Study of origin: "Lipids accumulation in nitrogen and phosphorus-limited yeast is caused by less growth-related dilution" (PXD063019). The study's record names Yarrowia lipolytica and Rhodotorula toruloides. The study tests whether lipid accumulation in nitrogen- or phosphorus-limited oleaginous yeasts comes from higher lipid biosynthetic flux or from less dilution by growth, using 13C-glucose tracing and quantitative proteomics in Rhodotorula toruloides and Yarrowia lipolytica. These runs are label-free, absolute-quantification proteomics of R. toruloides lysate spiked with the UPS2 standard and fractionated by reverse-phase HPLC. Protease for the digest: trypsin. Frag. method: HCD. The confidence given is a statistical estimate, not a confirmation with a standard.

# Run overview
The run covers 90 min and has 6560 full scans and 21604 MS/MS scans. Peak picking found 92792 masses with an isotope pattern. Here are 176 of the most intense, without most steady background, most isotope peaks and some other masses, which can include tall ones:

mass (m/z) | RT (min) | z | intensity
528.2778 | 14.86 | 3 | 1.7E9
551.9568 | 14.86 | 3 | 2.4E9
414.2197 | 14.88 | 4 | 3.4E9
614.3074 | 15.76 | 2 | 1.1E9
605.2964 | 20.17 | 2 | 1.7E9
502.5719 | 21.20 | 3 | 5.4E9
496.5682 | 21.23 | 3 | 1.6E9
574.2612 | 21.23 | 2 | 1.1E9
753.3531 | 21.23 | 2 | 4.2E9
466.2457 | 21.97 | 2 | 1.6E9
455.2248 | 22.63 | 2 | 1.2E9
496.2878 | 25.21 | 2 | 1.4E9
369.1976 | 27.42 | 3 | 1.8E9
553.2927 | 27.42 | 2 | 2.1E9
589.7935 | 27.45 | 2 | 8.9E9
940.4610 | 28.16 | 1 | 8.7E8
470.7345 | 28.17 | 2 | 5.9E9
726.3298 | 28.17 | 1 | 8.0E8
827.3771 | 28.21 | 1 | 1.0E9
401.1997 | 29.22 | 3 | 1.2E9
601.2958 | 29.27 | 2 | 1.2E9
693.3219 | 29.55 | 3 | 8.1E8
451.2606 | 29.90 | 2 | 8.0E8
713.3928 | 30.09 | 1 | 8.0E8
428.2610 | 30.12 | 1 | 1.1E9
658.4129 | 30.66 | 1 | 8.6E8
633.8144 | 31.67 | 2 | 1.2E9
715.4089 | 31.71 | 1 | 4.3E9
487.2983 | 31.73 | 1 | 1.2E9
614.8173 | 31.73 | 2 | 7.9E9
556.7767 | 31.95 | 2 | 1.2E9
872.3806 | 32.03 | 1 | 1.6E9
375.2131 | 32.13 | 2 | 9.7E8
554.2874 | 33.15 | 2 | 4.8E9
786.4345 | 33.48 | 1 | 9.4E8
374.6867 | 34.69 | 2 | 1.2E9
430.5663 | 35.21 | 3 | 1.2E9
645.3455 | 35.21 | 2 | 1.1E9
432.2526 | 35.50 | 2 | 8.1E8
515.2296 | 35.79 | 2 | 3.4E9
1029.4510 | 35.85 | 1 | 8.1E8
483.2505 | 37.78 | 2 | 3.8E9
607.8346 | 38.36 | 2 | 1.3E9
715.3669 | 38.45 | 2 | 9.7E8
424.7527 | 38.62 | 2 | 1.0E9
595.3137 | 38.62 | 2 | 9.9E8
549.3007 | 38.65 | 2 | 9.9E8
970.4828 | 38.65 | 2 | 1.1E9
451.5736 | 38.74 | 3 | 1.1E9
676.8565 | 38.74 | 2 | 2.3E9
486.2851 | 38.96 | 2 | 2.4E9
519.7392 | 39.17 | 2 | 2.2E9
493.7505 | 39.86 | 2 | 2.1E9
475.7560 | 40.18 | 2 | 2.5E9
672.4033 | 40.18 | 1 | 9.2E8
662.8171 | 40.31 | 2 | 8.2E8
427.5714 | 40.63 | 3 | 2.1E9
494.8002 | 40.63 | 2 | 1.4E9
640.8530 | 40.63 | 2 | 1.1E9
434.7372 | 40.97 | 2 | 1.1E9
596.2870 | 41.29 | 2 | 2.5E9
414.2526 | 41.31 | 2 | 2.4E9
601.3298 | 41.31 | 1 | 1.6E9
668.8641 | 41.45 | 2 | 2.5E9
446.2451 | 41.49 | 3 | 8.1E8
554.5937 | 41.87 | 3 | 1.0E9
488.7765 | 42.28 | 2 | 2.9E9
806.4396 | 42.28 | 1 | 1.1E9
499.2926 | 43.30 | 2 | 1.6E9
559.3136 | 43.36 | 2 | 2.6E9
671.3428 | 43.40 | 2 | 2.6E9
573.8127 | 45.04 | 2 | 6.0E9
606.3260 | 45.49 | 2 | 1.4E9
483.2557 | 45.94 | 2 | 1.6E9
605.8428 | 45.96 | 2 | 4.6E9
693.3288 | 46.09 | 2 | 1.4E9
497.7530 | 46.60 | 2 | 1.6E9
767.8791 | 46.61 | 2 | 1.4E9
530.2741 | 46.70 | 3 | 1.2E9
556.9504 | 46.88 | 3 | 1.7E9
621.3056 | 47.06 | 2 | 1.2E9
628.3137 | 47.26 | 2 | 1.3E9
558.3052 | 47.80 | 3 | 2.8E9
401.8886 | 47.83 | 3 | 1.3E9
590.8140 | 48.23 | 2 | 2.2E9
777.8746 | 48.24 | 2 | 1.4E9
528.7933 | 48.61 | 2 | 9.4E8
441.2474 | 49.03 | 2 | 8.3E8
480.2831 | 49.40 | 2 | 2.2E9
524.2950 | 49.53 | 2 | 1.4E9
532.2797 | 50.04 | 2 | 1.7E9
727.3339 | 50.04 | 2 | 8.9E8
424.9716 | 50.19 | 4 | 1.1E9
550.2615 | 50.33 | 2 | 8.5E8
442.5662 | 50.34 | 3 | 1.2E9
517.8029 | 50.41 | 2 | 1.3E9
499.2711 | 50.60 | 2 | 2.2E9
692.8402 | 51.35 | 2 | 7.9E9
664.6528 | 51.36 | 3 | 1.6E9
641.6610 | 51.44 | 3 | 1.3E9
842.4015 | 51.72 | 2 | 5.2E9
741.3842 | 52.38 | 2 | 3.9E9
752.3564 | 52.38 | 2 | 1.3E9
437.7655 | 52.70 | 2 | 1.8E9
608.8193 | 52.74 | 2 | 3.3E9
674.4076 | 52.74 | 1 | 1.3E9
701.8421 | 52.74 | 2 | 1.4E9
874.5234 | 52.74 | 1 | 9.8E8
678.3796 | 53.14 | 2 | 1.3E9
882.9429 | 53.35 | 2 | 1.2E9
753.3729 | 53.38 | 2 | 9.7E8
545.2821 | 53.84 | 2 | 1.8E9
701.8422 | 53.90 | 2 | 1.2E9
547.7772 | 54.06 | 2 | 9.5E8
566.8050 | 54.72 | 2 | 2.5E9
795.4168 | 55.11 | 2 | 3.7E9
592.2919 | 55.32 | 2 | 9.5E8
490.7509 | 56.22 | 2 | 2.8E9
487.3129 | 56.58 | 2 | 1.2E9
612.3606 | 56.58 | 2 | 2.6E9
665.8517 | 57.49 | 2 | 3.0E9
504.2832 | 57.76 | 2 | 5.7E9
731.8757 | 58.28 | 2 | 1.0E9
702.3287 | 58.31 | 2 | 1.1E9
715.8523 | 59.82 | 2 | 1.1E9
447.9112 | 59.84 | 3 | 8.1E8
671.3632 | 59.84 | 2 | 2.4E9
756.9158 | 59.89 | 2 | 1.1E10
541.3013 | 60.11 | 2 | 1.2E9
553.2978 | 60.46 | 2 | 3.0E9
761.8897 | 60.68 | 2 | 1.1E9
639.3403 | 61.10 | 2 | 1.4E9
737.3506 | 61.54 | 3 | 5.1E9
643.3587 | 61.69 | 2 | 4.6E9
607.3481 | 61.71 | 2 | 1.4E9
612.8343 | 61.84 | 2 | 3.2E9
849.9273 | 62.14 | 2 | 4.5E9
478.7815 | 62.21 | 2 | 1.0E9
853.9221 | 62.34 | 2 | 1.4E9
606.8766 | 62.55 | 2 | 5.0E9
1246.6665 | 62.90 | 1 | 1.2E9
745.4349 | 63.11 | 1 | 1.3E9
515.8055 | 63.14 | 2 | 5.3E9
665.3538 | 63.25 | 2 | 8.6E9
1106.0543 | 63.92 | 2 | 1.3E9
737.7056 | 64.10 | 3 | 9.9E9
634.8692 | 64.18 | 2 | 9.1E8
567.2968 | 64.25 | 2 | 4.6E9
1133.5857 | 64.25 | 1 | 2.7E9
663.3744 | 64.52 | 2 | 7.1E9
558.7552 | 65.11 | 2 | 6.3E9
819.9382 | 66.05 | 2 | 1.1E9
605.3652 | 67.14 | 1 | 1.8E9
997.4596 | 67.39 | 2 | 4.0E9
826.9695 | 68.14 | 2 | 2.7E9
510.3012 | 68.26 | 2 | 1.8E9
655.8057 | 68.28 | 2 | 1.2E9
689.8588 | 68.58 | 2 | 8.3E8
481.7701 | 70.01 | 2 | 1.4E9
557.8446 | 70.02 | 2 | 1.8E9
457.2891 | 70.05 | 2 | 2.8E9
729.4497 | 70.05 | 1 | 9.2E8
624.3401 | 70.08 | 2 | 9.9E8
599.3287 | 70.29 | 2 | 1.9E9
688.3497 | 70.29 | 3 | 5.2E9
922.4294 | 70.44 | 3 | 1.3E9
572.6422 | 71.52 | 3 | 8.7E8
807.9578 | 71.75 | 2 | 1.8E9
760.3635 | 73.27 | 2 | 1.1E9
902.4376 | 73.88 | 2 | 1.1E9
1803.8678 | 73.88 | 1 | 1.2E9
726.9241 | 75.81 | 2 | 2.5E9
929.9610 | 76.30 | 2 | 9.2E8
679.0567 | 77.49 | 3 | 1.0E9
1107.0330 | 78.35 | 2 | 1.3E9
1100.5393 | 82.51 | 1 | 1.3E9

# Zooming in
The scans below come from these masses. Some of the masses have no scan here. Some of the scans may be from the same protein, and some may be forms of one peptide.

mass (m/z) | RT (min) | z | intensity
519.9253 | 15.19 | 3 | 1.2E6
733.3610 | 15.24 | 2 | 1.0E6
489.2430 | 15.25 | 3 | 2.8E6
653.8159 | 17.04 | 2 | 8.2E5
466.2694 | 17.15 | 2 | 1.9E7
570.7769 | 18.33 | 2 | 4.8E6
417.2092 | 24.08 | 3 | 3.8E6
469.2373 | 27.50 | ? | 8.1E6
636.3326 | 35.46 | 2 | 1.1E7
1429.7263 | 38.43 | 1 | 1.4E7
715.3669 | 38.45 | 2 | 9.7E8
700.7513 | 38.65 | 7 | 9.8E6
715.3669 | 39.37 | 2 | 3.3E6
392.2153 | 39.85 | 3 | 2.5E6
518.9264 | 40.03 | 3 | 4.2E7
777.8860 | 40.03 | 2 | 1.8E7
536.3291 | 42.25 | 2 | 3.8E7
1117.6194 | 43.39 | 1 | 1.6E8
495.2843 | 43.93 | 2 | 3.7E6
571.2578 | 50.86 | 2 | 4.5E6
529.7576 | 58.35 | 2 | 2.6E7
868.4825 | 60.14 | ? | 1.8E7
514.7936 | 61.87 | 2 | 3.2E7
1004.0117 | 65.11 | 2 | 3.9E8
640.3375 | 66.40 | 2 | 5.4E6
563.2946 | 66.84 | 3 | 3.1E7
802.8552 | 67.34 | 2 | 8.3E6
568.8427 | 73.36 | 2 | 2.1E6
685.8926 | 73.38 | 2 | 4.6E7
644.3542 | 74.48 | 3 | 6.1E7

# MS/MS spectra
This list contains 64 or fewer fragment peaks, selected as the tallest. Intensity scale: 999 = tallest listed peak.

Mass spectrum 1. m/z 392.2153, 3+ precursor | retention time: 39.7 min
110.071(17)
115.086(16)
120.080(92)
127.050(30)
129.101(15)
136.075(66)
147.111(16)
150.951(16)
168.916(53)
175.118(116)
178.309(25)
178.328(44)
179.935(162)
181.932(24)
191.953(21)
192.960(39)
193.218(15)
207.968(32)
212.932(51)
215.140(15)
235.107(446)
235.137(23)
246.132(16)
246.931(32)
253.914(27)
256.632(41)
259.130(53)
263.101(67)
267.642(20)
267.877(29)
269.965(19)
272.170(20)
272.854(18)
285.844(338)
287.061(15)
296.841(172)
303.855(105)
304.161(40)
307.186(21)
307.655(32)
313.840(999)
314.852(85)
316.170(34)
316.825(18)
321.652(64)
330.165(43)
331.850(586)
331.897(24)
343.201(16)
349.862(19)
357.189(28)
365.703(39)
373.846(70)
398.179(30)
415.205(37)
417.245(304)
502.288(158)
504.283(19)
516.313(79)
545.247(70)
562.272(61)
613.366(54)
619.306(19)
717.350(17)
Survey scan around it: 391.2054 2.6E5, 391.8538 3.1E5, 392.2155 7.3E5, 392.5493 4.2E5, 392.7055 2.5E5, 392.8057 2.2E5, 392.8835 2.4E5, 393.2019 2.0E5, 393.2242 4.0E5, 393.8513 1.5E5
Sequence: GNSRFPVLER
Match probability: 99%
Annotation: 175.118: y1; 304.161: y2; 417.245: y3; 516.313: y4; 613.366: y5; 307.186: y5++; 502.288: y8++; 415.205: b4; 562.272: b5; 330.165: b6++; 398.179: b4-NH3; 545.247: b5-NH3; 321.652: b6-NH3++; 120.080: Imm-F

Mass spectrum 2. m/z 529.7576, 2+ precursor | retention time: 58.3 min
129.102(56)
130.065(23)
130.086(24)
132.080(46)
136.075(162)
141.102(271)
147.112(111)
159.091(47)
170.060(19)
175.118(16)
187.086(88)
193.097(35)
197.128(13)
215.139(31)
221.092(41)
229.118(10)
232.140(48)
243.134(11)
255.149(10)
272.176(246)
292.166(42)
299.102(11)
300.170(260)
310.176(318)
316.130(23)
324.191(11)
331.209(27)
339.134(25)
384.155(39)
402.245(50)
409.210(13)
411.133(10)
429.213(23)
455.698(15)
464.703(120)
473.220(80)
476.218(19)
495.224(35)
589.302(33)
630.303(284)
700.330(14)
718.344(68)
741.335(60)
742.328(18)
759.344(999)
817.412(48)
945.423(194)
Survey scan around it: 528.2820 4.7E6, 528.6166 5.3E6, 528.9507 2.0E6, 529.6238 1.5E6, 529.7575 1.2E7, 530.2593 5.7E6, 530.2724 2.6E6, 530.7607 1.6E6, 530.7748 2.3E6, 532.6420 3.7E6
Sequence: LWEC(nem)AVGR
Match probability: 99%
Annotation: 175.118: y1; 232.140: y2; 331.209: y3; 402.245: y4; 630.303: y5; 759.344: y6; 945.423: y7; 473.220: y7++; 300.170: b2; 429.213: b3; 741.335: y6-H2O; 464.703: y7-NH3++; 272.176: a2; 316.130: internal WE; 159.091: Imm-W

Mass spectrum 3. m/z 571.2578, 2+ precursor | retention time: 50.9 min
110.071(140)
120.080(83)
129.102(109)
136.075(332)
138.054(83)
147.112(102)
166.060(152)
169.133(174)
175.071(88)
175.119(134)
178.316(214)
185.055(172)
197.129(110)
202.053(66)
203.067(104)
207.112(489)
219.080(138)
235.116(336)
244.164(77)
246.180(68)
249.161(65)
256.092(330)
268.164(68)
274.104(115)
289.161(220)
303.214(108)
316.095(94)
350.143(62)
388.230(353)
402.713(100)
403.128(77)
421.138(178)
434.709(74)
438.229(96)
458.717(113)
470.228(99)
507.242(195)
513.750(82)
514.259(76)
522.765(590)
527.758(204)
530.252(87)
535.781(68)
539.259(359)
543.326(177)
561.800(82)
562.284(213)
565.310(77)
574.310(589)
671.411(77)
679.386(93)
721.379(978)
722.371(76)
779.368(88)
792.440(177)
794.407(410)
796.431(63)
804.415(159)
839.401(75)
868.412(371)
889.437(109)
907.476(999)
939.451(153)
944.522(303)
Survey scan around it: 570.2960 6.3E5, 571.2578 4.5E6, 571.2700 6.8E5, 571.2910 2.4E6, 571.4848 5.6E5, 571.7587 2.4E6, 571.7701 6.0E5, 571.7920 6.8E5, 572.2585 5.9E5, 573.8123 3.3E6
Sequence: DSAM(ox)FWVNR
Match probability: 99%
Annotation: 175.119: y1; 289.161: y2; 388.230: y3; 574.310: y4; 721.379: y5; 868.412: y6; 434.709: y6++; 939.451: y7; 470.228: y7++; 513.750: y8++; 203.067: b2; 274.104: b3; 421.138: b4; 804.415: y6-CH4SO; 402.713: y6-CH4SO++; 438.229: y7-CH4SO++; 185.055: b2-H2O; 256.092: b3-H2O; 403.128: b4-H2O; 175.071: a2; 539.259: precursor-CH4SO++; 120.080: Imm-F

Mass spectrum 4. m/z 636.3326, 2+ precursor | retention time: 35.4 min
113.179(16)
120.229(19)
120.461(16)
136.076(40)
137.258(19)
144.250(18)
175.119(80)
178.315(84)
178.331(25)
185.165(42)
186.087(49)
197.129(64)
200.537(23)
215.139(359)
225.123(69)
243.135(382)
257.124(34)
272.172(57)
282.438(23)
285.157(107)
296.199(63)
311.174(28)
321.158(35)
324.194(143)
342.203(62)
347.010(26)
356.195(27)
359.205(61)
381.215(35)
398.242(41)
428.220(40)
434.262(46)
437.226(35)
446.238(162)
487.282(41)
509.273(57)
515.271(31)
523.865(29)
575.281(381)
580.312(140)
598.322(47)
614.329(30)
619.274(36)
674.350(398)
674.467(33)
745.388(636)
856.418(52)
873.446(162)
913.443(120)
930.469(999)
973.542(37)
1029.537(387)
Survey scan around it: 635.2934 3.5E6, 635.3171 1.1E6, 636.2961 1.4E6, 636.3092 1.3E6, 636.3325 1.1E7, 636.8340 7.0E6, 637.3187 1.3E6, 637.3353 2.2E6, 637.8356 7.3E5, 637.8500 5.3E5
Sequence: ELVGQAVESSPR
Match probability: 99%
Annotation: 175.119: y1; 272.172: y2; 359.205: y3; 446.238: y4; 575.281: y5; 674.350: y6; 745.388: y7; 873.446: y8; 437.226: y8++; 930.469: y9; 1029.537: y10; 515.271: y10++; 243.135: b2; 342.203: b3; 598.322: b6; 856.418: y8-NH3; 913.443: y9-NH3; 225.123: b2-H2O; 324.194: b3-H2O; 381.215: b4-H2O; 509.273: b5-H2O; 580.312: b6-H2O; 215.139: a2; 186.087: internal GQ; 257.124: internal GQA; 285.157: internal VGQ; 356.195: internal VGQA; 398.242: internal LVGQ

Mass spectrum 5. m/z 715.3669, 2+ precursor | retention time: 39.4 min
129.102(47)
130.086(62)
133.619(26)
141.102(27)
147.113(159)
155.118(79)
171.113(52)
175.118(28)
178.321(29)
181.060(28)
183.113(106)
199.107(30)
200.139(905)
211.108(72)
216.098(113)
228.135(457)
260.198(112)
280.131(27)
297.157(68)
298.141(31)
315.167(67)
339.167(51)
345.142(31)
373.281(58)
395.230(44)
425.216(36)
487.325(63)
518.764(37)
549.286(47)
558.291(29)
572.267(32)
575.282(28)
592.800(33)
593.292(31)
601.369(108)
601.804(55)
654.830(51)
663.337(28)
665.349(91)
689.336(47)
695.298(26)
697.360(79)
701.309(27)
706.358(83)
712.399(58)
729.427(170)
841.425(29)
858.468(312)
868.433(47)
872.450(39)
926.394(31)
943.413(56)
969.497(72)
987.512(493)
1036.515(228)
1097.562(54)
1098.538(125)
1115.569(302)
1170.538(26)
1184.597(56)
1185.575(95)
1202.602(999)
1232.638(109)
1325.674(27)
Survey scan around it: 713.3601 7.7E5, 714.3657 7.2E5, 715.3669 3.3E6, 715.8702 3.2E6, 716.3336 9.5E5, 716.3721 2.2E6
Sequence: NLSQEEQNNLIK
Match probability: 99%
Annotation: 147.113: y1; 260.198: y2; 373.281: y3; 487.325: y4; 601.369: y5; 729.427: y6; 858.468: y7; 987.512: y8; 1115.569: y9; 558.291: y9++; 1202.602: y10; 601.804: y10++; 228.135: b2; 315.167: b3; 572.267: b5; 701.309: b6; 943.413: b8; 1170.538: b10; 129.102: y1-H2O; 130.086: y1-NH3; 712.399: y6-NH3; 969.497: y8-H2O; 1097.562: y9-H2O; 1098.538: y9-NH3; 549.286: y9-H2O++; 1184.597: y10-H2O; 1185.575: y10-NH3; 592.800: y10-H2O++; 593.292: y10-NH3++; 211.108: b2-NH3; 297.157: b3-H2O; 298.141: b3-NH3; 425.216: b4-H2O; 926.394: b8-NH3; 200.139: a2; 706.358: precursor-H2O++; 216.098: internal SQ; 345.142: internal SQE

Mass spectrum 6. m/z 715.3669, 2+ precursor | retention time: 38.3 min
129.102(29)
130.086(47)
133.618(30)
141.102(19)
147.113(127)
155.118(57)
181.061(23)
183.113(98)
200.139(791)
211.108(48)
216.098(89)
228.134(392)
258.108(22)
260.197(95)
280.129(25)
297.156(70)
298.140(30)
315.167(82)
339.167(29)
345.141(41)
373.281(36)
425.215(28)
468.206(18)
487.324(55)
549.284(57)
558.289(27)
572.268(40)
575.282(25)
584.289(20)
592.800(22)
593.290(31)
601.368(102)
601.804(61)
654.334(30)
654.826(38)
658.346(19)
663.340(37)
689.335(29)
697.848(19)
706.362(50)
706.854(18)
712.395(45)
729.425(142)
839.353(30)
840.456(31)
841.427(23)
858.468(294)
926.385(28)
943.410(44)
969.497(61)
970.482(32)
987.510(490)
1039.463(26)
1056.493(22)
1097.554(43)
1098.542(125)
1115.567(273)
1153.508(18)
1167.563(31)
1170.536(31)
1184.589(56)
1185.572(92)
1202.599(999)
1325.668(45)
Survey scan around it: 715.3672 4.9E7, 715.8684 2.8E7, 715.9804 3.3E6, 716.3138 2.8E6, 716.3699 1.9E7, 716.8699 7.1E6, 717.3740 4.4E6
Same precursor as scan 5. Recurring here: scan 5's y5, y6, y7, y8, y9, y9++, y10 and y10++.
Sequence: NLSQEEQNNLIK
Match probability: 99%
Annotation: 147.113: y1; 260.197: y2; 373.281: y3; 487.324: y4; 601.368: y5; 729.425: y6; 858.468: y7; 987.510: y8; 1115.567: y9; 558.289: y9++; 1202.599: y10; 601.804: y10++; 658.346: y11++; 228.134: b2; 315.167: b3; 572.268: b5; 943.410: b8; 1170.536: b10; 129.102: y1-H2O; 130.086: y1-NH3; 712.395: y6-NH3; 840.456: y7-H2O; 969.497: y8-H2O; 970.482: y8-NH3; 1097.554: y9-H2O; 1098.542: y9-NH3; 549.284: y9-H2O++; 1184.589: y10-H2O; 1185.572: y10-NH3; 592.800: y10-H2O++; 593.290: y10-NH3++; 211.108: b2-NH3; 297.156: b3-H2O; 298.140: b3-NH3; 425.215: b4-H2O; 926.385: b8-NH3; 1153.508: b10-NH3; 200.139: a2; 706.362: precursor-H2O++; 706.854: precursor-NH3++; 216.098: internal SQ; 258.108: internal QE; 345.141: internal SQE

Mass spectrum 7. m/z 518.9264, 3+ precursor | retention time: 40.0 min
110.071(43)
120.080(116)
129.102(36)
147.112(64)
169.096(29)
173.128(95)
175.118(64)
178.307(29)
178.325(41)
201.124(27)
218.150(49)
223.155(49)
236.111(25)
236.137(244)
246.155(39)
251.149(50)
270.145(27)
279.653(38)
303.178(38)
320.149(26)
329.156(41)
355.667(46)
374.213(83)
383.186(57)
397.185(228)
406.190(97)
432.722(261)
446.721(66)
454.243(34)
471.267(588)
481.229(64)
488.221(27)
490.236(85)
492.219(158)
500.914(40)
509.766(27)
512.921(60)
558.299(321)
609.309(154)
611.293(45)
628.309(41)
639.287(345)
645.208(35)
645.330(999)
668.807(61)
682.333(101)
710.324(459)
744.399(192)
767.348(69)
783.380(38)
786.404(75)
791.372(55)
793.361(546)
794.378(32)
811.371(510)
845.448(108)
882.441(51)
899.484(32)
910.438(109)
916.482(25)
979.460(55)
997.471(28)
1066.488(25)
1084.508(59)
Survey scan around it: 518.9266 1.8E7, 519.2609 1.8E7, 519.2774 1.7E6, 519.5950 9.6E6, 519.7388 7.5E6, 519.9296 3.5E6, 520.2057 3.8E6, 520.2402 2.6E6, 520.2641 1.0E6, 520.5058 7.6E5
Sequence: RGDYFATVSSPAGAR
Match probability: 99%
Annotation: 175.118: y1; 246.155: y2; 303.178: y3; 374.213: y4; 471.267: y5; 236.137: y5++; 558.299: y6; 279.653: y6++; 645.330: y7; 744.399: y8; 845.448: y9; 916.482: y10; 329.156: b3; 492.219: b4; 639.287: b5; 320.149: b5++; 710.324: b6; 355.667: b6++; 811.371: b7; 406.190: b7++; 910.438: b8; 997.471: b9; 1084.508: b10; 454.243: y5-NH3; 628.309: y7-NH3; 793.361: b7-H2O; 397.185: b7-H2O++; 446.721: b8-H2O++; 979.460: b9-H2O; 490.236: b9-H2O++; 1066.488: b10-H2O; 611.293: a5; 682.333: a6; 783.380: a7; 882.441: a8; 512.921: precursor-H2O+++; 169.096: internal PA; 173.128: internal TV-CO; 201.124: internal TV; 120.080: Imm-F

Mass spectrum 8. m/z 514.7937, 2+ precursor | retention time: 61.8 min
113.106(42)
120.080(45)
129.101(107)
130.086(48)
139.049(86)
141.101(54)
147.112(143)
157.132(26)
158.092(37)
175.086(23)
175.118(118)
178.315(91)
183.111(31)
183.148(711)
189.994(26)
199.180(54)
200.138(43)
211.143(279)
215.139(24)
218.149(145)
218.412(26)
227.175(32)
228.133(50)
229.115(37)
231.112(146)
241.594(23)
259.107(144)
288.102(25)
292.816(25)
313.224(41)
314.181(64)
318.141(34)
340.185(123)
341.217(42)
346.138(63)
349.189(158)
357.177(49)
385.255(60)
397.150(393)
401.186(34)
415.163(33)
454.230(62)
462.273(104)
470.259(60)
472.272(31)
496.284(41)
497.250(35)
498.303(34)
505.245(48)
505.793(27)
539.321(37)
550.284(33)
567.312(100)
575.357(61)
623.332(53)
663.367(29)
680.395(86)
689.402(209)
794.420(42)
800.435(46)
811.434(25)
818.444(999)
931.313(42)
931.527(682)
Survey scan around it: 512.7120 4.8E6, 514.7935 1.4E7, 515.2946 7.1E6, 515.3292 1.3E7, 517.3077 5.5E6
Sequence: PLENLLMAK
Match probability: 99%
Annotation: 147.112: y1; 218.149: y2; 349.189: y3; 462.273: y4; 575.357: y5; 689.402: y6; 818.444: y7; 931.527: y8; 211.143: b2; 340.185: b3; 454.230: b4; 567.312: b5; 680.395: b6; 811.434: b7; 129.101: y1-H2O; 130.086: y1-NH3; 200.138: y2-H2O; 800.435: y7-H2O; 550.284: b5-NH3; 663.367: b6-NH3; 794.420: b7-NH3; 183.148: a2; 539.321: a5; 505.793: precursor-H2O++; 199.180: internal LL-CO; 227.175: internal LL; 228.133: internal NL; 341.217: internal NLL; 357.177: internal LEN; 470.259: internal LENL

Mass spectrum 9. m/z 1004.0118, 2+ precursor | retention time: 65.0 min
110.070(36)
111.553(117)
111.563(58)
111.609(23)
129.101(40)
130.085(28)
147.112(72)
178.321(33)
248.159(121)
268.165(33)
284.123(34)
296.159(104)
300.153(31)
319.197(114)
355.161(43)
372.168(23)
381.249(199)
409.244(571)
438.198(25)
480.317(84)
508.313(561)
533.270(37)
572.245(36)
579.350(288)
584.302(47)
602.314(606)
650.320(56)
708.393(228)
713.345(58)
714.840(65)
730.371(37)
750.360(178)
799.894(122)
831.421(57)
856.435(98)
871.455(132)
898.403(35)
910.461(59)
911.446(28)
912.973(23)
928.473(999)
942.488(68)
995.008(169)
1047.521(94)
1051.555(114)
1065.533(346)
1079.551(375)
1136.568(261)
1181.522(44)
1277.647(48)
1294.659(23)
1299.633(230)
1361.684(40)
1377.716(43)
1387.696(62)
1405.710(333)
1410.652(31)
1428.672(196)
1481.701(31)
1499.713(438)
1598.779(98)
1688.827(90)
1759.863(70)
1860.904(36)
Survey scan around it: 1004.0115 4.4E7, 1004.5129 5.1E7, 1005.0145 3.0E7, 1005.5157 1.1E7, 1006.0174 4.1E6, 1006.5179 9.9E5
Sequence: (pyro)-QAILVAEYAHPTQPGEATK
Match probability: 99%
Annotation: 147.112: y1; 248.159: y2; 319.197: y3; 602.314: y6; 730.371: y7; 831.421: y8; 928.473: y9; 1065.533: y10; 533.270: y10++; 1136.568: y11; 1299.633: y12; 650.320: y12++; 1428.672: y13; 714.840: y13++; 1499.713: y14; 750.360: y14++; 1598.779: y15; 799.894: y15++; 856.435: y16++; 912.973: y17++; 296.159: b3; 409.244: b4; 508.313: b5; 579.350: b6; 708.393: b7; 871.455: b8; 942.488: b9; 1079.551: b10; 1277.647: b12; 1405.710: b13; 1688.827: b16; 1759.863: b17; 1860.904: b18; 129.101: y1-H2O; 130.085: y1-NH3; 584.302: y6-H2O; 713.345: y7-NH3; 910.461: y9-H2O; 911.446: y9-NH3; 1047.521: y10-H2O; 1410.652: y13-H2O; 1481.701: y14-H2O; 1387.696: b13-H2O; 268.165: a3; 381.249: a4; 480.317: a5; 1051.555: a10; 1377.716: a13; 995.008: precursor-H2O++; 284.123: internal PGE; 300.153: internal VAE; 355.161: internal PGEA; 372.168: internal YAH; 110.070: Imm-H

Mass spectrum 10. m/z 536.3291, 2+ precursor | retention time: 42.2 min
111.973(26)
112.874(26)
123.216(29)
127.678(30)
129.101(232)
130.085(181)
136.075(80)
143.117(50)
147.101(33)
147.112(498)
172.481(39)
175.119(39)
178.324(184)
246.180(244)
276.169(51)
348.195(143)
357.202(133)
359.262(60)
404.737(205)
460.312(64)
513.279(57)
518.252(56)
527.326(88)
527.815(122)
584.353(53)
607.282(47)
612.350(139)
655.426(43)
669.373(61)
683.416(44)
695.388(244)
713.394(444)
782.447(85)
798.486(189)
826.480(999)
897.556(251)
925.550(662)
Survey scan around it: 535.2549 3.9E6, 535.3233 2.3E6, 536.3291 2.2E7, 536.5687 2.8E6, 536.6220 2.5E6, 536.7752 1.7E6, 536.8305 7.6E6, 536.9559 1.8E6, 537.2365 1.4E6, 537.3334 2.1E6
Sequence: RNELVTLVK
Match probability: 85%
Annotation: 147.112: y1; 246.180: y2; 359.262: y3; 460.312: y4; 513.279: b4; 612.350: b5; 713.394: b6; 357.202: b6++; 826.480: b7; 925.550: b8; 129.101: y1-H2O; 130.085: y1-NH3; 897.556: y8-H2O; 695.388: b6-H2O; 348.195: b6-H2O++; 404.737: b7-H2O++; 584.353: a5; 798.486: a7; 527.326: precursor-H2O++; 527.815: precursor-NH3++

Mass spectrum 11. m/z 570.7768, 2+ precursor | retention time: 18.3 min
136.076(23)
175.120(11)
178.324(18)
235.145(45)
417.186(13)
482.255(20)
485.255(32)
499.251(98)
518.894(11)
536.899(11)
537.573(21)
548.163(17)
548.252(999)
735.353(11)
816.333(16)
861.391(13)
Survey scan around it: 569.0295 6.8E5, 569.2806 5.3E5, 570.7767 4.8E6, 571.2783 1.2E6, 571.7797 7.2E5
Sequence: not identified

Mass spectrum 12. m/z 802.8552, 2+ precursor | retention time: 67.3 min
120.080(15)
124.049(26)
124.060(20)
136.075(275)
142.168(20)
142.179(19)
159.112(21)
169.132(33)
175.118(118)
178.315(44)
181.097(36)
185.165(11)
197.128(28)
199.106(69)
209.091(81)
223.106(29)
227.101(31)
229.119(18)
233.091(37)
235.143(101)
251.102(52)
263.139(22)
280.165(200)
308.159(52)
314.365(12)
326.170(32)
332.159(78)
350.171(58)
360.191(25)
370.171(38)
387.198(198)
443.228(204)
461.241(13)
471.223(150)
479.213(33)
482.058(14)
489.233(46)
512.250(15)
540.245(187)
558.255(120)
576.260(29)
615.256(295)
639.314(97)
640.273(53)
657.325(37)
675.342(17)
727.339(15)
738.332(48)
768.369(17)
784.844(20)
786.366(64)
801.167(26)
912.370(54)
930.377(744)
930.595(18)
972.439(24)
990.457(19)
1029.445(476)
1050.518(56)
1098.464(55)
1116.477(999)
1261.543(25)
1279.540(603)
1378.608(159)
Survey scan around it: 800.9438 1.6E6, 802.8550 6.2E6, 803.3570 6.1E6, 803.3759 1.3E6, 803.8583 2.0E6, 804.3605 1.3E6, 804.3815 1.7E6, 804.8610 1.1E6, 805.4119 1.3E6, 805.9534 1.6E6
Sequence: EPVYSVEWC(nem)PDR
Match probability: 99%
Annotation: 175.118: y1; 387.198: y3; 615.256: y4; 930.377: y6; 1029.445: y7; 1116.477: y8; 1279.540: y9; 640.273: y9++; 1378.608: y10; 738.332: y11++; 227.101: b2; 326.170: b3; 489.233: b4; 576.260: b5; 990.457: b8; 370.171: y3-NH3; 912.370: y6-H2O; 1098.464: y8-H2O; 209.091: b2-H2O; 308.159: b3-H2O; 471.223: b4-H2O; 558.255: b5-H2O; 657.325: b6-H2O; 786.366: b7-H2O; 972.439: b8-H2O; 199.106: a2; 461.241: a4; 169.132: internal PV-CO; 197.128: internal PV; 223.106: internal YS-CO; 229.119: internal VE; 233.091: internal YS-H2O; 235.143: internal VY-CO; 251.102: internal YS; 263.139: internal VY; 332.159: internal VYS-H2O; 350.171: internal VYS; 360.191: internal PVY; 479.213: internal YSVE; 136.075: Imm-Y

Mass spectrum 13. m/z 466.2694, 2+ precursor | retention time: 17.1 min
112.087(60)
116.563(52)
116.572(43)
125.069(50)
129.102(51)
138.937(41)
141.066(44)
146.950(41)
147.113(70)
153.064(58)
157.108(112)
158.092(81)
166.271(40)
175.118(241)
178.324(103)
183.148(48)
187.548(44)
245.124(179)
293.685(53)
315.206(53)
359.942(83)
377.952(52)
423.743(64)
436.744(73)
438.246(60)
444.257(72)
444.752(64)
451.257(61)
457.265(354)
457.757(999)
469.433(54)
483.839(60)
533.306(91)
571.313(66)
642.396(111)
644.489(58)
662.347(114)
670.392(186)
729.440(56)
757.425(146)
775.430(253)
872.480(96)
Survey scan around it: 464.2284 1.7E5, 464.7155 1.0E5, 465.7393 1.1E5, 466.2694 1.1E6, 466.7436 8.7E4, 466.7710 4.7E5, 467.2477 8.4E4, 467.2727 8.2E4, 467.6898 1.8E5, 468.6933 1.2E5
Sequence: RLEATVSR
Match probability: 95%
Annotation: 175.118: y1; 533.306: y5; 662.347: y6; 775.430: y7; 571.313: b5; 670.392: b6; 757.425: b7; 157.108: y1-H2O; 158.092: y1-NH3; 245.124: y2-NH3; 444.257: y4-H2O; 642.396: a6; 457.265: precursor-H2O++; 457.757: precursor-NH3++; 112.087: Imm-R-NH3

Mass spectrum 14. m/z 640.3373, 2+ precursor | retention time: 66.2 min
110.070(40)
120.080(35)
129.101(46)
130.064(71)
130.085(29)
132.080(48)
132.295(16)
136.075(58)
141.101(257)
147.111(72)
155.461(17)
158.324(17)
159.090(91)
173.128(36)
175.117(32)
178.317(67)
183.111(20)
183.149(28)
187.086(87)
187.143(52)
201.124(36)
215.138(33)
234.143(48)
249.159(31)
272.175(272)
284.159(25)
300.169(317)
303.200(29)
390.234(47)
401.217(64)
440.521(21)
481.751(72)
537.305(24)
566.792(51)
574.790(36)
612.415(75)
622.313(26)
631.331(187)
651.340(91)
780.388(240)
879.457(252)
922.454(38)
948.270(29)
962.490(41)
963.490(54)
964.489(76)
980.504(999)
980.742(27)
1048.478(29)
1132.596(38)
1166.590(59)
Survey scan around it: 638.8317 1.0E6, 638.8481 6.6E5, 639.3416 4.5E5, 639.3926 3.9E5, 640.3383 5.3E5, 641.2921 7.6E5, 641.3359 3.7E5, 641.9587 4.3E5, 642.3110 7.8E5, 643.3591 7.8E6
Sequence: LWTVENFSGVK
Match probability: 99%
Annotation: 147.111: y1; 303.200: y3; 390.234: y4; 537.305: y5; 651.340: y6; 780.388: y7; 879.457: y8; 980.504: y9; 1166.590: y10; 300.169: b2; 401.217: b3; 129.101: y1-H2O; 130.085: y1-NH3; 962.490: y9-H2O; 963.490: y9-NH3; 481.751: y9-H2O++; 574.790: y10-H2O++; 272.175: a2; 631.331: precursor-H2O++; 173.128: internal TV-CO; 183.111: internal TV-H2O; 201.124: internal TV; 120.080: Imm-F; 159.090: Imm-W

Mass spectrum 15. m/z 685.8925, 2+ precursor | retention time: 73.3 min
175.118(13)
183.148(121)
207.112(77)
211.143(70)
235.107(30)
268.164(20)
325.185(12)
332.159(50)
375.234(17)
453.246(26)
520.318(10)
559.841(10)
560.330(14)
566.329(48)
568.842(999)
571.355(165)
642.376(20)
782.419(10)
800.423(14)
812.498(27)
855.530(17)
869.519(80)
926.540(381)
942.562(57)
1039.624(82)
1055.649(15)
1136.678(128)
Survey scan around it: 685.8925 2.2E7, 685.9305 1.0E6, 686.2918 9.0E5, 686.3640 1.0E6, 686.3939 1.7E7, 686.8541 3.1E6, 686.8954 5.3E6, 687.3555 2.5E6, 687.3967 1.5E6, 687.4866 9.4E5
Sequence: SFPIGGQIPVSIR
Match probability: 99%
Annotation: 175.118: y1; 375.234: y3; 571.355: y5; 812.498: y7; 869.519: y8; 926.540: y9; 1039.624: y10; 520.318: y10++; 1136.678: y11; 568.842: y11++; 642.376: y12++; 235.107: b2; 332.159: b3; 800.423: b8; 559.841: y11-H2O++; 560.330: y11-NH3++; 782.419: b8-H2O; 207.112: a2; 183.148: internal PI-CO; 211.143: internal PI; 268.164: internal PIG; 325.185: internal PIGG; 453.246: internal PIGGQ; 566.329: internal PIGGQI

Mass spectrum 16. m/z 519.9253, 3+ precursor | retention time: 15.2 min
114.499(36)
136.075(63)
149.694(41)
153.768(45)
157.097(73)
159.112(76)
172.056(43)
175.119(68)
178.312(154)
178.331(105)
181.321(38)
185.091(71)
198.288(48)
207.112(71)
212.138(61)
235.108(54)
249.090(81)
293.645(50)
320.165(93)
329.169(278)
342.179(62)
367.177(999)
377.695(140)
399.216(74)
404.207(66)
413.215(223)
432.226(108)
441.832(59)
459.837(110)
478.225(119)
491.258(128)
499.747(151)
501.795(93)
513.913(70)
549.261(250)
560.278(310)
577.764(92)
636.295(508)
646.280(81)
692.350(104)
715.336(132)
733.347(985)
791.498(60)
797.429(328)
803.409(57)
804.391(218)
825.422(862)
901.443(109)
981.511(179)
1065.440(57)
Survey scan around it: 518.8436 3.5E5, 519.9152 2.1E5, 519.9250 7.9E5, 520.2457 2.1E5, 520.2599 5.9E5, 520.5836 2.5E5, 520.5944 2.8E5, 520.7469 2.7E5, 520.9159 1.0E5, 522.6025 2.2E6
Sequence: SSTRQPPAPSASSER
Match probability: 99%
Annotation: 175.119: y1; 478.225: y4; 549.261: y5; 636.295: y6; 733.347: y7; 367.177: y7++; 804.391: y8; 901.443: y9; 499.747: y10++; 692.350: y13++; 560.278: b5; 329.169: b6++; 377.695: b7++; 825.422: b8; 413.215: b8++; 715.336: y7-H2O; 320.165: b6-H2O++; 404.207: b8-H2O++; 797.429: a8; 157.097: internal PS-CO; 185.091: internal PS

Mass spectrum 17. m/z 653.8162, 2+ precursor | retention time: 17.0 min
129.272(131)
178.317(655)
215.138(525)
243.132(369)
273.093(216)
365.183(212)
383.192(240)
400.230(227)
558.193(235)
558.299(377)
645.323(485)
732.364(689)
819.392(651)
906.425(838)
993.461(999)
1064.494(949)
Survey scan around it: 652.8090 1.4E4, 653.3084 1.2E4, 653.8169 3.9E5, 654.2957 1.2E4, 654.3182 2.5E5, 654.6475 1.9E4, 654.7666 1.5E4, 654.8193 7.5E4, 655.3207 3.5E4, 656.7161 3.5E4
Sequence: ELASSSSSSAGPAR
Match probability: 99%
Annotation: 400.230: y4; 558.299: y6; 645.323: y7; 732.364: y8; 819.392: y9; 906.425: y10; 993.461: y11; 1064.494: y12; 243.132: b2; 383.192: b4-H2O; 215.138: a2

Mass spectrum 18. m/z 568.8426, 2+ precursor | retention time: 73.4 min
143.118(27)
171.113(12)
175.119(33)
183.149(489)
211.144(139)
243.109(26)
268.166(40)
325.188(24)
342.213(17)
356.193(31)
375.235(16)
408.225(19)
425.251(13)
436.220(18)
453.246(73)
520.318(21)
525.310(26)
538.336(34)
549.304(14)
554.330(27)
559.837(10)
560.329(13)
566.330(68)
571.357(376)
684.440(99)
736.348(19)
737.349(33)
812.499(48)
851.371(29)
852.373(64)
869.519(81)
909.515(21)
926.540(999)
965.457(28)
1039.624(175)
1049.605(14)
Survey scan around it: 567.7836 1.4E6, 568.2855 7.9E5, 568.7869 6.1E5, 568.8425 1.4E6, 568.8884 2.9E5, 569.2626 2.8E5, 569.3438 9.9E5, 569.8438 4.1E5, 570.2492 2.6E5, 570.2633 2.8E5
Against scan 15, the neutral mass is about 234.10 Da lighter. The two peak together, so the shorter may have broken off the longer in the ion source. Recurring here: scan 15's y1, y3, y5, y7, y8, y9, y10 and y10++. Shifted by that mass: scan 15's b8 to 566.330 (b6 here).
Sequence: PIGGQIPVSIR
Match probability: 99%
Annotation: 175.119: y1; 375.235: y3; 571.357: y5; 684.440: y6; 812.499: y7; 869.519: y8; 926.540: y9; 1039.624: y10; 520.318: y10++; 211.144: b2; 268.166: b3; 325.188: b4; 453.246: b5; 566.330: b6; 554.330: y5-NH3; 909.515: y9-NH3; 436.220: b5-NH3; 549.304: b6-NH3; 183.149: a2; 425.251: a5; 538.336: a6; 559.837: precursor-H2O++; 560.329: precursor-NH3++; 143.118: internal IG-CO; 171.113: internal IG; 243.109: internal GGQ; 356.193: internal IGGQ

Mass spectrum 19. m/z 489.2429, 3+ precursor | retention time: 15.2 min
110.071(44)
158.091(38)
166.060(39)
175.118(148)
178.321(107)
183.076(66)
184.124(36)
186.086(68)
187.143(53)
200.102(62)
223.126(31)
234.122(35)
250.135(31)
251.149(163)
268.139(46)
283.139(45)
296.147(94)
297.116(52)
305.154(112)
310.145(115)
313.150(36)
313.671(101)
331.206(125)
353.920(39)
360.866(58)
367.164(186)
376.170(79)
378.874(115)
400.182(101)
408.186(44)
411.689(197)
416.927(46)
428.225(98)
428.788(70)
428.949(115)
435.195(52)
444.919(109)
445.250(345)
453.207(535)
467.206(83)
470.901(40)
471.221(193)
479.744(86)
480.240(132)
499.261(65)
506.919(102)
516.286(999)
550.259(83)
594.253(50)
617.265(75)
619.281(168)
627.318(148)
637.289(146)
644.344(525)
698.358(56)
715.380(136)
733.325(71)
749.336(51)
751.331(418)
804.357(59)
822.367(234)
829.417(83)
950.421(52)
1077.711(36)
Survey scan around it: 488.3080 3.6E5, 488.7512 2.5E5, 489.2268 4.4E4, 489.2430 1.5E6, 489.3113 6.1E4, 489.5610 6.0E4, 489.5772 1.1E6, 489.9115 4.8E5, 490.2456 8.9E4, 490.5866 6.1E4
Sequence: IHSDPSNAQANGVR
Match probability: 98%
Annotation: 175.118: y1; 331.206: y3; 445.250: y4; 223.126: y4++; 516.286: y5; 644.344: y6; 715.380: y7; 829.417: y8; 251.149: b2; 453.207: b4; 550.259: b5; 637.289: b6; 751.331: b7; 376.170: b7++; 822.367: b8; 411.689: b8++; 950.421: b9; 158.091: y1-NH3; 428.225: y4-NH3; 499.261: y5-NH3; 250.135: y5-NH3++; 627.318: y6-NH3; 698.358: y7-NH3; 435.195: b4-H2O; 619.281: b6-H2O; 310.145: b6-H2O++; 733.325: b7-H2O; 367.164: b7-H2O++; 804.357: b8-H2O; 467.206: b9-NH3++; 186.086: internal NA; 200.102: internal AQ; 110.071: Imm-H

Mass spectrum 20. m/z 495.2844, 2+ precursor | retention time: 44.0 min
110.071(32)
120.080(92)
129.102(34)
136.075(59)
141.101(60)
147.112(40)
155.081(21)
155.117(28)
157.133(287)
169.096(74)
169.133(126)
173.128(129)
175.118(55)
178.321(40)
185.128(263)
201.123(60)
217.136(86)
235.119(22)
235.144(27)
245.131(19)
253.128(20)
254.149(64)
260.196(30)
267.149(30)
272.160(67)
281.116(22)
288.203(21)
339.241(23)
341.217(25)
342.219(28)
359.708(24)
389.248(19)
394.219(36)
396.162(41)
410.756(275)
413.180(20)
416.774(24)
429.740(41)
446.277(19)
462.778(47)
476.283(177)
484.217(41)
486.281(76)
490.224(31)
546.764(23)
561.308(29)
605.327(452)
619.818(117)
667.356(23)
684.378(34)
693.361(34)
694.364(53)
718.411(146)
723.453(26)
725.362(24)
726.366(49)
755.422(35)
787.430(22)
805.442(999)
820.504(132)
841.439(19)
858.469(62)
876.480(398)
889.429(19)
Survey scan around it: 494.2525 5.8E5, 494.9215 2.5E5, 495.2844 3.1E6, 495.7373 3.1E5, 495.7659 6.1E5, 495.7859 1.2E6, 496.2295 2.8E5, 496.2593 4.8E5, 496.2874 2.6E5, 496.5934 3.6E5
Sequence: IASIESTLR
Match probability: 99%
Annotation: 175.118: y1; 288.203: y2; 389.248: y3; 476.283: y4; 605.327: y5; 718.411: y6; 359.708: y6++; 805.442: y7; 876.480: y8; 185.128: b2; 272.160: b3; 787.430: y7-H2O; 394.219: y7-H2O++; 858.469: y8-H2O; 429.740: y8-H2O++; 254.149: b3-H2O; 157.133: a2; 486.281: precursor-H2O++; 173.128: internal SI-CO; 201.123: internal SI

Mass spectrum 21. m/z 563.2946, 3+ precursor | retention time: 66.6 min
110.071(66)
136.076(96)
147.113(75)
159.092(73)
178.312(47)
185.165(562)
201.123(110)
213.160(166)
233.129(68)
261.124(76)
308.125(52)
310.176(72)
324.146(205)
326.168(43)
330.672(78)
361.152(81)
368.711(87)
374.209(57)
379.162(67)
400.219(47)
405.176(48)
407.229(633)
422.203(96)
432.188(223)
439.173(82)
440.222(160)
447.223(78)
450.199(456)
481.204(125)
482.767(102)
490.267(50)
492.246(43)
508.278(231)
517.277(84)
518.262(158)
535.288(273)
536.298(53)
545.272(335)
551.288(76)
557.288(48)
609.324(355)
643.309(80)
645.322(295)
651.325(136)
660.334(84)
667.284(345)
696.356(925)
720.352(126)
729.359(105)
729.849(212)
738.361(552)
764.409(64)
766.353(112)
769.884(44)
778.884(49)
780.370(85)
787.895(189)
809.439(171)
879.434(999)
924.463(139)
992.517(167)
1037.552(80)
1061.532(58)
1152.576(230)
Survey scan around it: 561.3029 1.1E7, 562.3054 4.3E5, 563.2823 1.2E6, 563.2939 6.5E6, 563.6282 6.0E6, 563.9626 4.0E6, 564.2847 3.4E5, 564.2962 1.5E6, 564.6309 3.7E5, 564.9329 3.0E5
Sequence: LVWHDLDLSTTPYK
Match probability: 99%
Annotation: 147.113: y1; 310.176: y2; 407.229: y3; 508.278: y4; 609.324: y5; 696.356: y6; 809.439: y7; 924.463: y8; 1037.552: y9; 1152.576: y10; 645.322: y11++; 738.361: y12++; 787.895: y13++; 213.160: b2; 536.298: b4; 651.325: b5; 326.168: b5++; 764.409: b6; 879.434: b7; 440.222: b7++; 992.517: b8; 490.267: y4-H2O; 729.359: y12-H2O++; 729.849: y12-NH3++; 778.884: y13-H2O++; 1061.532: b9-H2O; 185.165: a2; 557.288: precursor-H2O+++; 201.123: internal LS; 233.129: internal PY-CO; 261.124: internal PY; 324.146: internal WH; 439.173: internal WHD; 481.204: internal HDLD; 110.071: Imm-H; 136.076: Imm-Y; 159.092: Imm-W

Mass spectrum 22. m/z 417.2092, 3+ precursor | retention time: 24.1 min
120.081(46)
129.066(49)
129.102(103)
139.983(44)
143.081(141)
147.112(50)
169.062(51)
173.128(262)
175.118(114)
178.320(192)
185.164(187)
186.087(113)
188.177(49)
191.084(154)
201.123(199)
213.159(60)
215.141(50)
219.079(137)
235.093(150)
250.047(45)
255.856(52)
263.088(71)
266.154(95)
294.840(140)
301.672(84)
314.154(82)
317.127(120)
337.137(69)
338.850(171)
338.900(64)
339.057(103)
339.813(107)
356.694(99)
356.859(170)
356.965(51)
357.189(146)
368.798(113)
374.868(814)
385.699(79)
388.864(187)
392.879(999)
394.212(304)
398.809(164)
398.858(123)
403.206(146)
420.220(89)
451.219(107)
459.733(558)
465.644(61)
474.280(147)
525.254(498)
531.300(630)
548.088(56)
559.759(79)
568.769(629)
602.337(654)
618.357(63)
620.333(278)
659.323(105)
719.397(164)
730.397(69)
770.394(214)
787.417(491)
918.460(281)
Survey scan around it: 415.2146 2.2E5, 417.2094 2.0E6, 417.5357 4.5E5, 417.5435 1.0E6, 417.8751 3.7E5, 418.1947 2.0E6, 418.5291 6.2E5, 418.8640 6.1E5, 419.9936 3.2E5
Sequence: LSMMGQAGGGGRK
Match probability: 99%
Annotation: 147.112: y1; 474.280: y5; 531.300: y6; 266.154: y6++; 602.337: y7; 301.672: y7++; 730.397: y8; 787.417: y9; 394.212: y9++; 918.460: y10; 459.733: y10++; 525.254: y11++; 568.769: y12++; 201.123: b2; 129.102: y1-H2O; 357.189: y8-NH3++; 770.394: y9-NH3; 385.699: y9-NH3++; 451.219: y10-NH3++; 559.759: y12-H2O++; 314.154: b3-H2O; 173.128: a2; 129.066: internal AG; 186.087: internal GQ; 191.084: internal SM-CO; 219.079: internal SM; 235.093: internal MM-CO; 263.088: internal MM; 317.127: internal MGQ

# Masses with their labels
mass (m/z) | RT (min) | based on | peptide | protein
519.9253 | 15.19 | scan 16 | SSTRQPPAPSASSER | BY PROTMAP: gi|342319617|gb|EGU11564.1| putative Cyclin binding protein [Rhodotorula glutinis ATCC 204091] (A0A0K3CJJ1)
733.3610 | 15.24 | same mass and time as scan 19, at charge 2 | IHSDPSNAQANGVR | Profilin (A0A061AKI4)
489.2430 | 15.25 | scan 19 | IHSDPSNAQANGVR | Profilin (A0A061AKI4)
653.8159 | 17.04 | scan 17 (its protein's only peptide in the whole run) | ELASSSSSSAGPAR | FGENESH: predicted gene_5.623 protein (A0A0K3CF63) (rests on one peptide)
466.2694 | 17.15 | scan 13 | RLEATVSR | Adenylyl cyclase-associated protein (A0A2T0A6Z2)
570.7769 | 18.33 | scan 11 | unknown | -
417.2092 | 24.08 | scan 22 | LSMMGQAGGGGRK | BY PROTMAP: gi|472582342|gb|EMS20034.1| R3H domain containing protein [Rhodosporidium toruloides NP11] gi|647400247|emb|CDR45534.1| RHTO0S11e01728g1_1 [Rhodosporidium toruloides] (A0A0K3C7Q6)
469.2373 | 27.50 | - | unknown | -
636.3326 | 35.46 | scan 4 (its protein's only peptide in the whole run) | ELVGQAVESSPR | U6 small nuclear RNA (adenine-(43)-N(6))-methyltransferase (A0A2S9ZZ61) (rests on one peptide)
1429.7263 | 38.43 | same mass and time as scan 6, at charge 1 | NLSQEEQNNLIK | Profilin (A0A061AKI4)
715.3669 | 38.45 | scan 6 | NLSQEEQNNLIK | Profilin (A0A061AKI4)
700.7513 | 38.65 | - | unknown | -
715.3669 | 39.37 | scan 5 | NLSQEEQNNLIK | Profilin (A0A061AKI4)
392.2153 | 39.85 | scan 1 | GNSRFPVLER | BY PROTMAP: gi|472582342|gb|EMS20034.1| R3H domain containing protein [Rhodosporidium toruloides NP11] gi|647400247|emb|CDR45534.1| RHTO0S11e01728g1_1 [Rhodosporidium toruloides] (A0A0K3C7Q6)
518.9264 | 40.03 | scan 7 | RGDYFATVSSPAGAR | Ribosome biogenesis protein ERB1 (A0A0K3CPA1)
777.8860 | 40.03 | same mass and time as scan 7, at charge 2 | RGDYFATVSSPAGAR | Ribosome biogenesis protein ERB1 (A0A0K3CPA1)
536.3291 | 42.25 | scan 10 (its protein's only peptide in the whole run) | RNELVTLVK | Proteophosphoglycan ppg4 (A0A0K3CN19) (rests on one peptide)
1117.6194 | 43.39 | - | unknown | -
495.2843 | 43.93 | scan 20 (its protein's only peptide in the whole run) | IASIESTLR | Peroxisomal membrane protein PEX16 (A0A0K3CBK6) (rests on one peptide)
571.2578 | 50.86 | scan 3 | DSAM(ox)FWVNR | Adenylyl cyclase-associated protein (A0A2T0A6Z2)
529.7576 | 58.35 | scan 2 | LWEC(nem)AVGR | Ribosome biogenesis protein ERB1 (A0A0K3CPA1)
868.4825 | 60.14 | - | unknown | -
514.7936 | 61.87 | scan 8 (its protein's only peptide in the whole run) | PLENLLMAK | Protein CASP (A0A0K3CBP1) (rests on one peptide)
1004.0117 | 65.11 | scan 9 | (pyro)-QAILVAEYAHPTQPGEATK | Profilin (A0A061AKI4)
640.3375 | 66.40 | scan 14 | LWTVENFSGVK | BY PROTMAP: gi|342319617|gb|EGU11564.1| putative Cyclin binding protein [Rhodotorula glutinis ATCC 204091] (A0A0K3CJJ1)
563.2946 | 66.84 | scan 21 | LVWHDLDLSTTPYK | Ribosome biogenesis protein ERB1 (A0A0K3CPA1)
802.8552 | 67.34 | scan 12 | EPVYSVEWC(nem)PDR | Ribosome biogenesis protein ERB1 (A0A0K3CPA1)
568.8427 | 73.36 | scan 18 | PIGGQIPVSIR | BY PROTMAP: gi|342319617|gb|EGU11564.1| putative Cyclin binding protein [Rhodotorula glutinis ATCC 204091] (A0A0K3CJJ1)
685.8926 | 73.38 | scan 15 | SFPIGGQIPVSIR | BY PROTMAP: gi|342319617|gb|EGU11564.1| putative Cyclin binding protein [Rhodotorula glutinis ATCC 204091] (A0A0K3CJJ1)
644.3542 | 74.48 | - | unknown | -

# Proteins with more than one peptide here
- Scans 1 and 22: 2 peptides of BY PROTMAP: gi|472582342|gb|EMS20034.1| R3H domain containing protein [Rhodosporidium toruloides NP11] gi|647400247|emb|CDR45534.1| RHTO0S11e01728g1_1 [Rhodosporidium toruloides] (FGENESH: predicted gene_3.61, A0A0K3C7Q6). These scans cover residues 712-724 and 977-986 of its 1118 residues.
- Scans 2, 7, 12 and 21: 4 peptides of Ribosome biogenesis protein ERB1 (FGENESH: predicted gene_12.301, A0A0K3CPA1). These scans cover residues 540-547, 559-570, 663-677 and 762-775 of its 865 residues.
- Scans 3 and 13: 2 peptides of Adenylyl cyclase-associated protein (AAT19DRAFT_15337, A0A2T0A6Z2). These scans cover residues 21-28 and 199-207 of its 525 residues.
- Scans 5, 6, 9 and 19: 3 peptides of Profilin (FGENESH: predicted gene_10.13, A0A061AKI4). These scans cover residues 37-62 and 94-112 of its 126 residues.
- Scans 14, 15, 16 and 18: 4 peptides of BY PROTMAP: gi|342319617|gb|EGU11564.1| putative Cyclin binding protein [Rhodotorula glutinis ATCC 204091] (FGENESH: predicted gene_6.109, A0A0K3CJJ1). These scans cover residues 34-44, 1091-1105 and 1339-1351 of its 2193 residues.